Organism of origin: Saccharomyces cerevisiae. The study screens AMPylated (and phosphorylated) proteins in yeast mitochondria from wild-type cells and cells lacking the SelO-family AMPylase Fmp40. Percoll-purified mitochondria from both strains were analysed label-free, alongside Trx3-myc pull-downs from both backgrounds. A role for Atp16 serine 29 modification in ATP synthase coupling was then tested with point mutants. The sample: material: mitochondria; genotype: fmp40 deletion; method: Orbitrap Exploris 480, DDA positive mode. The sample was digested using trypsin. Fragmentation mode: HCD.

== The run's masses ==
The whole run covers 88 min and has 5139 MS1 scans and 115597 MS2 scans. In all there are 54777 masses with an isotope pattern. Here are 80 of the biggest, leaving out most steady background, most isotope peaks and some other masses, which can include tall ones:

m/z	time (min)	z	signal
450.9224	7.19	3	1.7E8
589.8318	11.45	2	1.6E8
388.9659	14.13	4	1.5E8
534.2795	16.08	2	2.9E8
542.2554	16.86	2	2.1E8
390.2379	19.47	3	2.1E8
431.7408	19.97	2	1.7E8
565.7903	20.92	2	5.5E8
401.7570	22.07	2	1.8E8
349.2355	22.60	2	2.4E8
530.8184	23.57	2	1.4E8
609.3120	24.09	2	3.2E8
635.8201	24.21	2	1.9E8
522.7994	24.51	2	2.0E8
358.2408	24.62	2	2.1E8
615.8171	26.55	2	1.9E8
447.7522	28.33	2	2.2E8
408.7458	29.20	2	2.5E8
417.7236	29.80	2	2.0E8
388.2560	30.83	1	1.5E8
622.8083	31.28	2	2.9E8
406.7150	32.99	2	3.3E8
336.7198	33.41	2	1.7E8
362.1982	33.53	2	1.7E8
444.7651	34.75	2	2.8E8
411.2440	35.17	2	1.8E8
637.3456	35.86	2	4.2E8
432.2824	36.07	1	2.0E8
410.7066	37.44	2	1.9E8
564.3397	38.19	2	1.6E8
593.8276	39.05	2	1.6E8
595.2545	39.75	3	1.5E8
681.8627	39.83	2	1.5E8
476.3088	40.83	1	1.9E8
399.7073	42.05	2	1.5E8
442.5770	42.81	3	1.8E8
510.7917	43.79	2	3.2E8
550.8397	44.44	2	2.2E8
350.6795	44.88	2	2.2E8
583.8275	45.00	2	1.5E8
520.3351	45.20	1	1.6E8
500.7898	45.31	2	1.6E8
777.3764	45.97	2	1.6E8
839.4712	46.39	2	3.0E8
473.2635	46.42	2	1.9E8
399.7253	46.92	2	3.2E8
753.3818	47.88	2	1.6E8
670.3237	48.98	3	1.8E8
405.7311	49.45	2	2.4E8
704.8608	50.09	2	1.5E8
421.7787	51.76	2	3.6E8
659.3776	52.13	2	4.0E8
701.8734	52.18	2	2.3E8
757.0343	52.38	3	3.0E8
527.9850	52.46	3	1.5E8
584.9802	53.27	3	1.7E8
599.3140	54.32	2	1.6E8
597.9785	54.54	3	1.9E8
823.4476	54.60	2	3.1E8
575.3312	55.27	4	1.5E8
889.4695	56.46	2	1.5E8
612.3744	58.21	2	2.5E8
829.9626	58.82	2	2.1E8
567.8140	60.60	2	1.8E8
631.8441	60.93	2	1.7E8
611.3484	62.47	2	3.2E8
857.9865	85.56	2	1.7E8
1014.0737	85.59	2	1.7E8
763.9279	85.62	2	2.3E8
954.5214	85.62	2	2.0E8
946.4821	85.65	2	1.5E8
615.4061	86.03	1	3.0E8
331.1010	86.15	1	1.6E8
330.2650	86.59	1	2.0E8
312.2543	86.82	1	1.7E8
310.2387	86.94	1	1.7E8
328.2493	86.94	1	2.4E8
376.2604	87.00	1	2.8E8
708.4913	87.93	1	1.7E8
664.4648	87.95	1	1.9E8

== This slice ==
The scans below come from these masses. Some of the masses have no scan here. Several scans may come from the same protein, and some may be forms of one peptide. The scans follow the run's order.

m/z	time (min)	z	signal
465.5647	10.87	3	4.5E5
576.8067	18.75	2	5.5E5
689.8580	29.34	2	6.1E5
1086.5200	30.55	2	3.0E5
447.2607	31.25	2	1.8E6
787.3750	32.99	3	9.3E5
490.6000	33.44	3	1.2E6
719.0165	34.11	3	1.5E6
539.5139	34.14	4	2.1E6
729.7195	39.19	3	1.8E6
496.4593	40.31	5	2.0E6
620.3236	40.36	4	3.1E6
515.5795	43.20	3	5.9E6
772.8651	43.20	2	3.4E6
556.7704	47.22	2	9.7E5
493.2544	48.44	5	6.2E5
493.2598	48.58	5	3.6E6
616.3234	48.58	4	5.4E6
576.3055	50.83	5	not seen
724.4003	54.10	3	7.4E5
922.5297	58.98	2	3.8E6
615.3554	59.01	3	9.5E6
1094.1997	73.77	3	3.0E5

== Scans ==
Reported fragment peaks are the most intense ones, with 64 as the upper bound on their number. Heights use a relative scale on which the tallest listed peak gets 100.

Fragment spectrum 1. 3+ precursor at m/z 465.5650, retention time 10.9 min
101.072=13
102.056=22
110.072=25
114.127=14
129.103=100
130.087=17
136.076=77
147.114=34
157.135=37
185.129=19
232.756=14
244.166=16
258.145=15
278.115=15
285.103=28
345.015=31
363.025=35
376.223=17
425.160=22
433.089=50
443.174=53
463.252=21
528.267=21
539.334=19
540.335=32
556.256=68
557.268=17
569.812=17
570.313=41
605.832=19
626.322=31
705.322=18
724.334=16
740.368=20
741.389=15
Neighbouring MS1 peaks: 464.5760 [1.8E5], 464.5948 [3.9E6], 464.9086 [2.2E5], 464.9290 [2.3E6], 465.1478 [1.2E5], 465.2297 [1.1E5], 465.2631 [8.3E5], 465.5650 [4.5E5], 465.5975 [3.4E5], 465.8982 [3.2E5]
Candidate: M(+15.99)HSAIVNYSTQK
Certainty: 0.99
Peak identities:
129.103  y1-H2O
136.076  Imm-Y
556.256  b5
443.174  b4
157.135  internal AI-CO
147.114  y1
626.322  y5
285.103  b2
110.072  Imm-H
425.160  b4-H2O
463.252  y4
528.267  a5
740.368  y6
185.129  internal AI
376.223  y3
130.087  y1-NH3
258.145  y2-NH3
278.115  internal NY
101.072  Imm-Q

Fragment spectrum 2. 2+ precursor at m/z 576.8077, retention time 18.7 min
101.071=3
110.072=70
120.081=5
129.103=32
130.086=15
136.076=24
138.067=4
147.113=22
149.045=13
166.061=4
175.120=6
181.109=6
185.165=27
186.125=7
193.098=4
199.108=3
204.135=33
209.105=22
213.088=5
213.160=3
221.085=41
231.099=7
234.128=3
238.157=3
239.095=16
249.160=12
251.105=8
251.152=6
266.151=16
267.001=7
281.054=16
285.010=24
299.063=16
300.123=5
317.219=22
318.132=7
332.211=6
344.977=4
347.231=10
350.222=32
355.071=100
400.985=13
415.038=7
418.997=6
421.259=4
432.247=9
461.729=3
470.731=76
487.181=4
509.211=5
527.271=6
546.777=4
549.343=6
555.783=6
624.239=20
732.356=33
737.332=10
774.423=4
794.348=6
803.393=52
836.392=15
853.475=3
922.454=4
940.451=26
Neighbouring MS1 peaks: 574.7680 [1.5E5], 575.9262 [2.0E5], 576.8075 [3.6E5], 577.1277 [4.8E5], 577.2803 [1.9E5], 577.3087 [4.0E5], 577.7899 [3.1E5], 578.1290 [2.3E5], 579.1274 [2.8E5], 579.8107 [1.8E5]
Candidate: VIHAGQDDLGK
Certainty: 0.99
Peak identities:
470.731  y9^2
110.072  Imm-H
803.393  y8
204.135  y2
732.356  y7
129.103  y1-H2O
350.222  b3
185.165  a2
940.451  y9
147.113  y1
209.105  internal HA
317.219  y3
836.392  b8
130.086  y1-NH3
432.247  y4
186.125  y2-H2O
527.271  y10^2
332.211  b3-H2O
251.152  internal IH
181.109  internal HA-CO
421.259  b4
101.071  Imm-Q
213.160  b2
461.729  y9-H2O^2

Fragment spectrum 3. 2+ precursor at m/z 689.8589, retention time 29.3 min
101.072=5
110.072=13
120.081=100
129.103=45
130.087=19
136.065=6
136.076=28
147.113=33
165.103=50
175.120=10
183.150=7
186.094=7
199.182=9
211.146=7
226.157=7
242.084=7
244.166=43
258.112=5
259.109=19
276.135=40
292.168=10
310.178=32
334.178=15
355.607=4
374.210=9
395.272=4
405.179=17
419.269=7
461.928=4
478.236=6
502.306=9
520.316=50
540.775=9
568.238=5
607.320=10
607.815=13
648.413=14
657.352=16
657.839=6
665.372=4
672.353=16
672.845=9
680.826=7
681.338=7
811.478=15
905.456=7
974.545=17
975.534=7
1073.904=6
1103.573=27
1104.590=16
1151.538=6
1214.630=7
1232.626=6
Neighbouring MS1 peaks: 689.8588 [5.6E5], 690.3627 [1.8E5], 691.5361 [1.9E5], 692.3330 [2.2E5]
Candidate: FQEYYKPIYK
Certainty: 0.99
Peak identities:
120.081  Imm-F
520.316  y4
129.103  y1-H2O
276.135  b2
147.113  y1
310.178  y2
136.076  Imm-Y
1103.573  y8
259.109  b2-NH3
130.087  y1-NH3
405.179  b3
974.545  y7
811.478  y6
648.413  y5
607.815  y9-NH3^2
292.168  y2-H2O
607.320  y9-H2O^2
502.306  y4-H2O
374.210  internal PIY
681.338  parent-NH3^2
211.146  internal PI
183.150  internal PI-CO
1214.630  y9-NH3
226.157  internal KP
1232.626  b9
258.112  internal QE
568.238  b4
101.072  Imm-Q

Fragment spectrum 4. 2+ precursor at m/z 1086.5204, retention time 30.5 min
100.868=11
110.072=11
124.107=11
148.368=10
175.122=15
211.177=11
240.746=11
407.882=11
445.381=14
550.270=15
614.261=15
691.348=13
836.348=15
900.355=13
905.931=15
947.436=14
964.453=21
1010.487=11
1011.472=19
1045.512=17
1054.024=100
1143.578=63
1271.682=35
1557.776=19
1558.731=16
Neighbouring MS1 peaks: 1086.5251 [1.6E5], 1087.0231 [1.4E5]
Candidate: LM(+15.99)THDGNDKPLSENEIWR picked at isotope +1
Certainty: 0.90
Peak identities:
1054.024  parent-CH4SO^2
1143.578  y9
1271.682  y10
964.453  b9-CH4SO
1557.776  y13
614.261  b5
175.122  y1
905.931  b16^2
947.436  y16-NH3^2
900.355  b8
110.072  Imm-H

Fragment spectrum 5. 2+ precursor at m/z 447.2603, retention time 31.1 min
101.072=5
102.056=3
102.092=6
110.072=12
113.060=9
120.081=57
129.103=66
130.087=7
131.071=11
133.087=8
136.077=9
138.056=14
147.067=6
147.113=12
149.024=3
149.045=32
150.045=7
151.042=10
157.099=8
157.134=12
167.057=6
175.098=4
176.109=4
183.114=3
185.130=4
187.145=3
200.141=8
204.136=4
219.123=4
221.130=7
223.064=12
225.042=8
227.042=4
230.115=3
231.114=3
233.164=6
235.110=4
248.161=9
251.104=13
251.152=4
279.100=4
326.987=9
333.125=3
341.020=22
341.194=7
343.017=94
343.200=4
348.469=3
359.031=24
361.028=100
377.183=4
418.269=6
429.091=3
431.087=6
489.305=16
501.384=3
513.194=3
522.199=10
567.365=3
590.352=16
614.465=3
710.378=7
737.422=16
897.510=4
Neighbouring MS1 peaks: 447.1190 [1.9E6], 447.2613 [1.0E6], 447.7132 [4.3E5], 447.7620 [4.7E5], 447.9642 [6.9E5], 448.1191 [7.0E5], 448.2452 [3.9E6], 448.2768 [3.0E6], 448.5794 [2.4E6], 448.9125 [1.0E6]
Candidate: GVFTAGITK
Certainty: 0.99
Peak identities:
129.103  a2
120.081  Imm-F
590.352  y6
489.305  y5
737.422  y7
147.113  y1
248.161  y2
157.099  b2
130.087  y1-NH3
418.269  y4
343.200  internal TAGI
377.183  internal FTAG
230.115  internal TAG

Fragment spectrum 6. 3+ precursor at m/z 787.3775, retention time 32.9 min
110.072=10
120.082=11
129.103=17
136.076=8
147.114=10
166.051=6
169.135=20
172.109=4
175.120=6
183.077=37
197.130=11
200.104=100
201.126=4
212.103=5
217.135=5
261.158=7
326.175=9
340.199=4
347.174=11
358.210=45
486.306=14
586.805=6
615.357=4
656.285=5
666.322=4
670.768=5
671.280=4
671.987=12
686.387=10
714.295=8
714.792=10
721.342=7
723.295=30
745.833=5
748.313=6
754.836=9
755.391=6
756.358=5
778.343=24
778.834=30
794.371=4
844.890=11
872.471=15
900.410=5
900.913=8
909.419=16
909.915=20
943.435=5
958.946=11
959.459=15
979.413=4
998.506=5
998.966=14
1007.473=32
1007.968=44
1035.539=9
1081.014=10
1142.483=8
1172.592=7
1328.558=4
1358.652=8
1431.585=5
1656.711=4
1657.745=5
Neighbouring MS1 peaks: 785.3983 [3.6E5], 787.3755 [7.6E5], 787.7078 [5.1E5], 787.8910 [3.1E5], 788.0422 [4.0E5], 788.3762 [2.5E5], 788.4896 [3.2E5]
Candidate: AQFPVETNN(+0.98)GEHYWAEKPNK
Certainty: 0.85
Next best: AQFPVETN(+0.98)NGEHYWAEKPNK (0.15)
Peak identities (first sequence):
200.104  b2
358.210  y3
1007.968  y17^2 iso1
183.077  b2-NH3
1007.473  y17^2
169.135  internal PV-CO
909.915  y15^2 iso1
129.103  y1-H2O
909.419  y15^2
872.471  y7
998.966  y17-NH3^2
486.306  y4
671.987  y17^3
120.082  Imm-F
844.890  y14^2
958.946  y16^2
197.130  internal PV
347.174  b3
110.072  Imm-H
686.387  y6
147.114  y1
1081.014  y18^2
326.175  internal PVE
1035.539  y8
1358.652  y11
900.913  y15-NH3^2
136.076  Imm-Y
1172.592  y9
261.158  y2
586.805  y9^2
212.103  internal PN
756.358  b7-NH3
900.410  y15-H2O^2
794.371  y13^2
1656.711  b14-H2O
340.199  y3-H2O
172.109  a2
615.357  y5

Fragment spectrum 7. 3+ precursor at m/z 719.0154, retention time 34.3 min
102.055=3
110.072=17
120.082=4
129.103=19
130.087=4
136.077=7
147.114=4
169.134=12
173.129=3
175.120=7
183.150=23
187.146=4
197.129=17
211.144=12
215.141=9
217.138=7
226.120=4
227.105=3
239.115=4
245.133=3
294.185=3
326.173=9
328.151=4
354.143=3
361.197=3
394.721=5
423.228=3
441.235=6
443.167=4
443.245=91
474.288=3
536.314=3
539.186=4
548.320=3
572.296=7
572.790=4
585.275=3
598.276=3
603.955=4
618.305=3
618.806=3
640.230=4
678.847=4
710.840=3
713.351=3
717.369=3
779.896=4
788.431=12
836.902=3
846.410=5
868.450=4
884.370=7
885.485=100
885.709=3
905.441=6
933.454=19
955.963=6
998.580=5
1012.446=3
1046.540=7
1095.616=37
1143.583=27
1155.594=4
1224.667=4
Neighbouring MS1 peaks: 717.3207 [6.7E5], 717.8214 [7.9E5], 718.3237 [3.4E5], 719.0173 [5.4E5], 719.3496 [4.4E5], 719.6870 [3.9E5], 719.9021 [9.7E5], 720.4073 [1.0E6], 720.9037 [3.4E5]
Candidate: LMTHDGNDKPLSENEIWR
Certainty: 0.99
Peak identities:
1143.583  y9
933.454  y7
110.072  Imm-H
217.138  a2
572.296  y9^2
1046.540  y8
175.120  y1
884.370  b8
905.441  y15^2
955.963  y16^2
846.410  y6
328.151  b6^2
836.902  y14^2
102.055  Imm-E
474.288  y3
713.351  parent-NH3^3
710.840  b13-H2O^2
598.276  b5
354.143  internal THD
717.369  y5
361.197  y2
245.133  b2
1012.446  b9
Further peaks fit a co-eluting peptide: ITEPIPPTTSNLR/2 at m/z 719.90, with b2 215.141, b4 441.235, y7 788.431, y8 885.485, y11 1224.667

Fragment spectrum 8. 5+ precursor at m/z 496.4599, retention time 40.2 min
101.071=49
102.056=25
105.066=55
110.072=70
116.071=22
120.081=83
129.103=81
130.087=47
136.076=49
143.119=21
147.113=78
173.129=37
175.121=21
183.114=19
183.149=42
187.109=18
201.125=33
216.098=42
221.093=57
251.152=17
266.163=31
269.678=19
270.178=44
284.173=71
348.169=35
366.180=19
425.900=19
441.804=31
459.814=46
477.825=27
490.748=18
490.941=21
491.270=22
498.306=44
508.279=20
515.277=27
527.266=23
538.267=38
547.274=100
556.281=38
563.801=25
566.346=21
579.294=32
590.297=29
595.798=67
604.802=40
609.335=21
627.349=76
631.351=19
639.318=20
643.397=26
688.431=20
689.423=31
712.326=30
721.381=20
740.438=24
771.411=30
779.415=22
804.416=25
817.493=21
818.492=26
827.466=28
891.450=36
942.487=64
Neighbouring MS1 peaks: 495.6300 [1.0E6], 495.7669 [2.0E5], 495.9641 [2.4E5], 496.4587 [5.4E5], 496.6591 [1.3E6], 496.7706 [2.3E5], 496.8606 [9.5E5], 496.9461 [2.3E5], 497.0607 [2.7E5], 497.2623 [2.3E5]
Candidate: EVHLELM(+15.99)KDPISQDSLETIHK
Certainty: 0.99
Peak identities:
547.274  b9-H2O^2
129.103  y1-H2O
147.113  y1
627.349  y5
284.173  y2
110.072  Imm-H
595.798  b10-H2O^2
942.487  y8
101.071  Imm-Q
130.087  y1-NH3
498.306  y4
216.098  internal SQ
604.802  b10^2
556.281  b9^2
348.169  b3-H2O
201.125  a2
579.294  y10^2
266.163  y2-H2O
590.297  b5-H2O
827.466  y7
102.056  a1
740.438  y6
527.266  y9-NH3^2
609.335  y5-H2O
721.381  b6
366.180  b3
251.152  internal HL

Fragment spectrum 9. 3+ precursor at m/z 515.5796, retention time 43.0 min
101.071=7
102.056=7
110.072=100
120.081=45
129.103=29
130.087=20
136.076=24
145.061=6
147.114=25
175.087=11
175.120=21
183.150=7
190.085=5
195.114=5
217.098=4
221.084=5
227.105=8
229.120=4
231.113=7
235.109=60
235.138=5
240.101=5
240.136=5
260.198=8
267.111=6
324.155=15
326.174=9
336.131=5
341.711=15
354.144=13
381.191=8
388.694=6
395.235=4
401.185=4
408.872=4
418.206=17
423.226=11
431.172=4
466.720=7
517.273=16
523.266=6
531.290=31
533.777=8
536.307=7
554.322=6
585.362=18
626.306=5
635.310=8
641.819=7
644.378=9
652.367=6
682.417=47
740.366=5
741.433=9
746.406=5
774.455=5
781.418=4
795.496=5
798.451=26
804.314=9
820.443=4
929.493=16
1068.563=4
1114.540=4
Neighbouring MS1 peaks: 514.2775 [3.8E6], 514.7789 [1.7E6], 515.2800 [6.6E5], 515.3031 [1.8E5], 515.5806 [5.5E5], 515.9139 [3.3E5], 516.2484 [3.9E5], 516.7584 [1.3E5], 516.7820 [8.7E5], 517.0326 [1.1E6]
Candidate: DFSEHMGPILQDR
Certainty: 0.99
Peak identities:
110.072  Imm-H
235.109  a2
120.081  Imm-F
531.290  y4
798.451  y7
175.120  y1
418.206  y3
929.493  y8
354.144  internal SEH
741.433  y6
644.378  y5
533.777  y9^2
101.071  Imm-Q
641.819  y11^2
102.056  Imm-E
267.111  internal EH
336.131  internal SEH-H2O
781.418  y7-NH3
401.185  y3-NH3

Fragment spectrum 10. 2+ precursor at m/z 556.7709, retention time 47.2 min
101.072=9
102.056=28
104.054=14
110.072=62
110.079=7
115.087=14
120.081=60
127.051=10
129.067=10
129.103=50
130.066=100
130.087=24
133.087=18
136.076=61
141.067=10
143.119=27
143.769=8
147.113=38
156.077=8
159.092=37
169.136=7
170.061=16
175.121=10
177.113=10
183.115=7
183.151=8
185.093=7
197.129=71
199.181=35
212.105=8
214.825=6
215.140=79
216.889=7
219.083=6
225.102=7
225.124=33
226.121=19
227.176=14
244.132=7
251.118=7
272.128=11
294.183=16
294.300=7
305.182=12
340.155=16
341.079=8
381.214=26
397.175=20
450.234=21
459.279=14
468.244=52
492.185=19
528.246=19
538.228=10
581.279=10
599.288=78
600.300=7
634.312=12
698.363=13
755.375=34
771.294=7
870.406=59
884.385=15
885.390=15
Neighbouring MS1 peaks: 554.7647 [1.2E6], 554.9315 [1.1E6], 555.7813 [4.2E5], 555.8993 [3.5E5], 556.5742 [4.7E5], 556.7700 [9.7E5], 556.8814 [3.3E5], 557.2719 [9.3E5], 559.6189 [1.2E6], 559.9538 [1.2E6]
Candidate: ELDGVMSSFK
Certainty: 0.99
Peak identities:
215.140  a2
599.288  y5
120.081  Imm-F
870.406  y8
468.244  y4
129.103  y1-H2O
147.113  y1
755.375  y7
225.124  b2-H2O
102.056  a1
381.214  y3
130.087  y1-NH3
450.234  y4-H2O
397.175  b4-H2O
340.155  b3-H2O
294.183  y2
104.054  Imm-M
698.363  y6
272.128  internal DGV
581.279  y5-H2O
219.083  internal MS

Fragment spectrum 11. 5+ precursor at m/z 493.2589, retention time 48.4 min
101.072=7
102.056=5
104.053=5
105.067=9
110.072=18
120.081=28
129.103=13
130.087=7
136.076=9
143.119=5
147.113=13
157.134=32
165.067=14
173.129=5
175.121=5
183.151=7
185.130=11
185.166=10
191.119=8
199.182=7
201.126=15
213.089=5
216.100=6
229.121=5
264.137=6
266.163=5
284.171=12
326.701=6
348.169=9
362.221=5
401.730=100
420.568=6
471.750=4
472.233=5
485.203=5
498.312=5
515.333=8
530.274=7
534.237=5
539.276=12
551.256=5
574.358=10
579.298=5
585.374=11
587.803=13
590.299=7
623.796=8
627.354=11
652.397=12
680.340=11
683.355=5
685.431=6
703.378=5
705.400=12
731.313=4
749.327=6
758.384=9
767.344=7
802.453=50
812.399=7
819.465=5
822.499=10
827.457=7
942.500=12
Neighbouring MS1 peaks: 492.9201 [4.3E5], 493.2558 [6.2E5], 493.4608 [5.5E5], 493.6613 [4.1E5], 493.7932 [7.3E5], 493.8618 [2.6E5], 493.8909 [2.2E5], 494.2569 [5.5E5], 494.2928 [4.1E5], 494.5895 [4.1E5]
Compared with scan 8, the neutral mass is about 16.01 Da lighter. Shared peaks include scan 8's y1, y2, y4, y5, y7, y8 and y10^2.
Candidate: EVHLELMKDPISQDSLETIHK
Certainty: 0.90
Peak identities:
110.072  Imm-H
201.126  a2
587.803  b10-H2O^2
129.103  y1-H2O
147.113  y1
539.276  b9-H2O^2
942.500  y8
284.171  y2
627.354  y5
348.169  b3-H2O
101.072  Imm-Q
130.087  y1-NH3
827.457  y7
590.299  b5-H2O
104.053  Imm-M
266.163  y2-H2O
102.056  a1
703.378  b6-H2O
229.121  b2
579.298  y10^2
498.312  y4
471.750  y8^2

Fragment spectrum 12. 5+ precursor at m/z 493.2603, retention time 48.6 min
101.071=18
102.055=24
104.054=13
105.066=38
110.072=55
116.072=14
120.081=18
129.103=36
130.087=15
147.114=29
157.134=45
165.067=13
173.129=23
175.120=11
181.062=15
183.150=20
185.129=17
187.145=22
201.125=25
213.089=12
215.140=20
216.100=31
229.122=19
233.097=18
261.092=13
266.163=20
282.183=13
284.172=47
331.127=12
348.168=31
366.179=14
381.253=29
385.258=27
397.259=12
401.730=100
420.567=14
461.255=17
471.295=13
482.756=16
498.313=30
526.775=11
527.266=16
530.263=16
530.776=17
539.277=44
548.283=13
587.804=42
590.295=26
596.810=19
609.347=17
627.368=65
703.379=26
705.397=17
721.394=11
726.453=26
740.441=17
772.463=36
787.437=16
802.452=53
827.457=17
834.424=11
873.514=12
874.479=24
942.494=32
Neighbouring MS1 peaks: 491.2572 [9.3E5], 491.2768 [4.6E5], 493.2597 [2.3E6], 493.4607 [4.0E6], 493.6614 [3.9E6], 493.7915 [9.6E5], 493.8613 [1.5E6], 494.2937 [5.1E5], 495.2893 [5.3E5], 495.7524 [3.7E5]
The same precursor as scan 11 and at about the same time. Shared peaks include scan 11's b2, y1, y2, y4, y7 and y8.
Candidate: EVHLELMKDPISQDSLETIHK
Certainty: 0.99
Peak identities:
110.072  Imm-H
284.172  y2
539.277  b9-H2O^2
587.804  b10-H2O^2
129.103  y1-H2O
942.494  y8
216.100  internal SQ
348.168  b3-H2O
498.313  y4
147.114  y1
590.295  b5-H2O
703.379  b6-H2O
201.125  a2
102.055  a1
187.145  internal TI-CO
215.140  internal TI
266.163  y2-H2O
229.122  b2
596.810  b10^2
101.071  Imm-Q
740.441  y6
609.347  y5-H2O
827.457  y7
461.255  b4-H2O
527.266  y9-NH3^2
130.087  y1-NH3
366.179  b3
104.054  Imm-M
548.283  b9^2
397.259  y3
331.127  internal SQD
213.089  internal DP
721.394  b6
526.775  y9-H2O^2
834.424  b7-H2O

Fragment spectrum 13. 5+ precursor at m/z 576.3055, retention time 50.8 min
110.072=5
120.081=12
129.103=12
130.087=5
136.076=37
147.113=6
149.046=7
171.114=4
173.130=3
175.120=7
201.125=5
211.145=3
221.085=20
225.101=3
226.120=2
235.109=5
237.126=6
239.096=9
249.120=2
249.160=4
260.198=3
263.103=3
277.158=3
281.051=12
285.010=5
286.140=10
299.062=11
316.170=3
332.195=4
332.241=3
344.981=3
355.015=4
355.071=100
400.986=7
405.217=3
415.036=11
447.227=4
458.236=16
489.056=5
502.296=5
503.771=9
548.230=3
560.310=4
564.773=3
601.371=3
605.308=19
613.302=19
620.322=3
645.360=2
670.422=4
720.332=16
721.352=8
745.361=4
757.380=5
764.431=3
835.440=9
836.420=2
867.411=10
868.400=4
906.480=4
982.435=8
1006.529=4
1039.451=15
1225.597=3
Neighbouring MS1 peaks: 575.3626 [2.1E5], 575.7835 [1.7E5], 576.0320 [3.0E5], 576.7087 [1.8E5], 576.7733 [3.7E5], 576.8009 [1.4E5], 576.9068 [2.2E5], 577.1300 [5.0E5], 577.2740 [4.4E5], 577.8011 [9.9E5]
Candidate: SHSKPQIDIILGVTYPSHFHSINMR
Certainty: 0.90
Peak identities:
136.076  Imm-Y
613.302  y10^2
120.081  Imm-F
503.771  b9^2
175.120  y1
110.072  Imm-H
757.380  y6
447.227  b8^2
560.310  b10^2
1006.529  b9
745.361  y12^2
225.101  b2
620.322  y5
1225.597  y10
564.773  y9^2
645.360  b12^2

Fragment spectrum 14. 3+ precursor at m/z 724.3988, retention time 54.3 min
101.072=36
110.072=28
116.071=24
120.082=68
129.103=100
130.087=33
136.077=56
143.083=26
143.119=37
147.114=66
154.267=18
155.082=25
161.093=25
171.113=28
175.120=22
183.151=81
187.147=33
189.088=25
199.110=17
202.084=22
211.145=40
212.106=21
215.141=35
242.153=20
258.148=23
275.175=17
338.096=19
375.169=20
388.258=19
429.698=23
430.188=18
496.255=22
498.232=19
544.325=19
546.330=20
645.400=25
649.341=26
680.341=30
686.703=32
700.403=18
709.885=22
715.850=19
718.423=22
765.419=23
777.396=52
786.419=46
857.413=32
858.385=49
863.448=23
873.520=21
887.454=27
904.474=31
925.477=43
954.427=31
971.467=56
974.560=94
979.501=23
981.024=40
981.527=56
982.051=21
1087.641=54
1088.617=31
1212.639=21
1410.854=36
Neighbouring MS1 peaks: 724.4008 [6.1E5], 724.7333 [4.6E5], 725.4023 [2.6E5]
Candidate: LPPNYGSNQLITIDKELQK
Certainty: 0.99
Peak identities:
129.103  y1-H2O
974.560  y8
183.151  a2
147.114  y1
981.527  y17^2 iso1
971.467  b9
136.077  Imm-Y
1087.641  y9
981.024  y17^2
211.145  b2
101.072  Imm-Q
130.087  y1-NH3
686.703  y18^3
954.427  b9-NH3
645.400  y5
258.148  y2-NH3
873.520  y7
375.169  internal PNY
388.258  y3
544.325  y9^2
275.175  y2

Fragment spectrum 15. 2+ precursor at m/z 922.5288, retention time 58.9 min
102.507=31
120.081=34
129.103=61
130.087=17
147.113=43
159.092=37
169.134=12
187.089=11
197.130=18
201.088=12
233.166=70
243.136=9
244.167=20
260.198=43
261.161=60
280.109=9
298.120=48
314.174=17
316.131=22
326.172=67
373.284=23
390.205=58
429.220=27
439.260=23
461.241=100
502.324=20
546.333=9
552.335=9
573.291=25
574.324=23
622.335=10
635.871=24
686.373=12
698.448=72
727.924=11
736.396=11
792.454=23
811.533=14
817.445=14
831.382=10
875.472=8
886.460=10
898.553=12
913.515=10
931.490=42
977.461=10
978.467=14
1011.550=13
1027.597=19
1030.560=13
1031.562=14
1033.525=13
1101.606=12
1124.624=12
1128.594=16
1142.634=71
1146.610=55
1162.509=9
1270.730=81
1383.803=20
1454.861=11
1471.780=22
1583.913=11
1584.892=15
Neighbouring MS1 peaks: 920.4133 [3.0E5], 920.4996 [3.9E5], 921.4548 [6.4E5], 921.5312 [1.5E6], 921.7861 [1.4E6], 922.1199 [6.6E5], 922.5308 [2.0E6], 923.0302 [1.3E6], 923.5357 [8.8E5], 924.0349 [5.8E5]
Candidate: FIEAIKDESLPVEIIK
Certainty: 0.99
Peak identities:
461.241  b4
1270.730  y11
698.448  y6
1142.634  y10
233.166  a2
326.172  internal PVE
129.103  y1-H2O
261.161  b2
390.205  b3
1146.610  b10
147.113  y1
260.198  y2
120.081  Imm-F
635.871  y11^2
792.454  y14^2
373.284  y3
439.260  internal LPVE
574.324  b5
1471.780  b13
1383.803  y12
502.324  y4
1027.597  y9
197.130  internal PV
130.087  y1-NH3
314.174  internal IEA
1128.594  b10-H2O
817.445  b7
811.533  y7
1033.525  b9
201.088  internal EA
169.134  internal PV-CO
1124.624  y10-H2O
898.553  y8
736.396  b13^2
1454.861  y13
727.924  y13^2
1583.913  y14
913.515  parent-H2O^2
622.335  b11^2
546.333  a5
243.136  internal IE

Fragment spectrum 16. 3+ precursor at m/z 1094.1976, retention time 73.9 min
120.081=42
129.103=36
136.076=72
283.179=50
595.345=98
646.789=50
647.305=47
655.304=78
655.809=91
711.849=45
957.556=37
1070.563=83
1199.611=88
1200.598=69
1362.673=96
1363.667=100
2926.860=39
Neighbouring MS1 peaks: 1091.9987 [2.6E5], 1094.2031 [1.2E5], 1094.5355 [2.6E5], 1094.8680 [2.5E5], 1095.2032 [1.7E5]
Candidate: LPGKPEDNQDTNIFYSVYEN(+0.98)NFVTIAYK
Certainty: 0.30
Next best: LPGKPEDNQDTNIFYSVYENN(+0.98)FVTIAYK (0.25)
Peak identities (first sequence):
1363.667  y11 iso1
595.345  y5
1362.673  y11
655.809  b12^2 iso1
1199.611  y10
1070.563  y9
655.304  b12^2
136.076  Imm-Y
283.179  internal PGK
646.789  b12-NH3^2
711.849  b13^2
120.081  Imm-F
129.103  y1-H2O

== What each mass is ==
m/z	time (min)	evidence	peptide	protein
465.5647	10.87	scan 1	M(+15.99)HSAIVNYSTQK	CAT2
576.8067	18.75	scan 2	VIHAGQDDLGK	SOD1
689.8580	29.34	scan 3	FQEYYKPIYK	TAM41
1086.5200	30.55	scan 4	LM(+15.99)THDGNDKPLSENEIWR picked at isotope +1	CAT2
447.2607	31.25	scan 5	GVFTAGITK	TAM41
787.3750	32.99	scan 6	AQFPVETNN(+0.98)GEHYWAEKPNK (site uncertain)	CAT2
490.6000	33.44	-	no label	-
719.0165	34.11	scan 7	LMTHDGNDKPLSENEIWR	CAT2
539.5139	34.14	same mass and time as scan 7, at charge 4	LMTHDGNDKPLSENEIWR	CAT2
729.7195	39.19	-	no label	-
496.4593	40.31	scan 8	EVHLELM(+15.99)KDPISQDSLETIHK	CAT2
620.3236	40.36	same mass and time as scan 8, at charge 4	EVHLELM(+15.99)KDPISQDSLETIHK	CAT2
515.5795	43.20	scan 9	DFSEHMGPILQDR	CAT2
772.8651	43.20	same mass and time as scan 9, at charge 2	DFSEHMGPILQDR	CAT2
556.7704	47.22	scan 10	ELDGVMSSFK	TAM41
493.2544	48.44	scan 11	EVHLELMKDPISQDSLETIHK	CAT2
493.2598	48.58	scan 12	EVHLELMKDPISQDSLETIHK	CAT2
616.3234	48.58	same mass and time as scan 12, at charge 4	EVHLELMKDPISQDSLETIHK	CAT2
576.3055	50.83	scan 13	SHSKPQIDIILGVTYPSHFHSINMR	TAM41
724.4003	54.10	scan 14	LPPNYGSNQLITIDKELQK	TAM41
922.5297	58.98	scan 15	FIEAIKDESLPVEIIK	CAT2
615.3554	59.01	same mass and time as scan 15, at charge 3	FIEAIKDESLPVEIIK	CAT2
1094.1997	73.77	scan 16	LPGKPEDNQDTNIFYSVYEN(+0.98)NFVTIAYK (only a guess)	CAT2, if the peptide is right

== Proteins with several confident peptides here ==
- Scans 1, 4, 6, 7, 8, 9, 11, 12 and 15: 6 peptides of Carnitine O-acetyltransferase, mitochondrial (CAT2, P32796). These scans cover residues 23-54, 112-124, 190-205, 256-273 and 305-325 of its 670 residues. Scan 16 may belong here too.
- Scans 3, 5, 10, 13 and 14: 5 peptides of Phosphatidate cytidylyltransferase, mitochondrial (TAM41, P53230). These scans cover residues 93-121, 143-167, 314-323 and 361-369 of its 385 residues.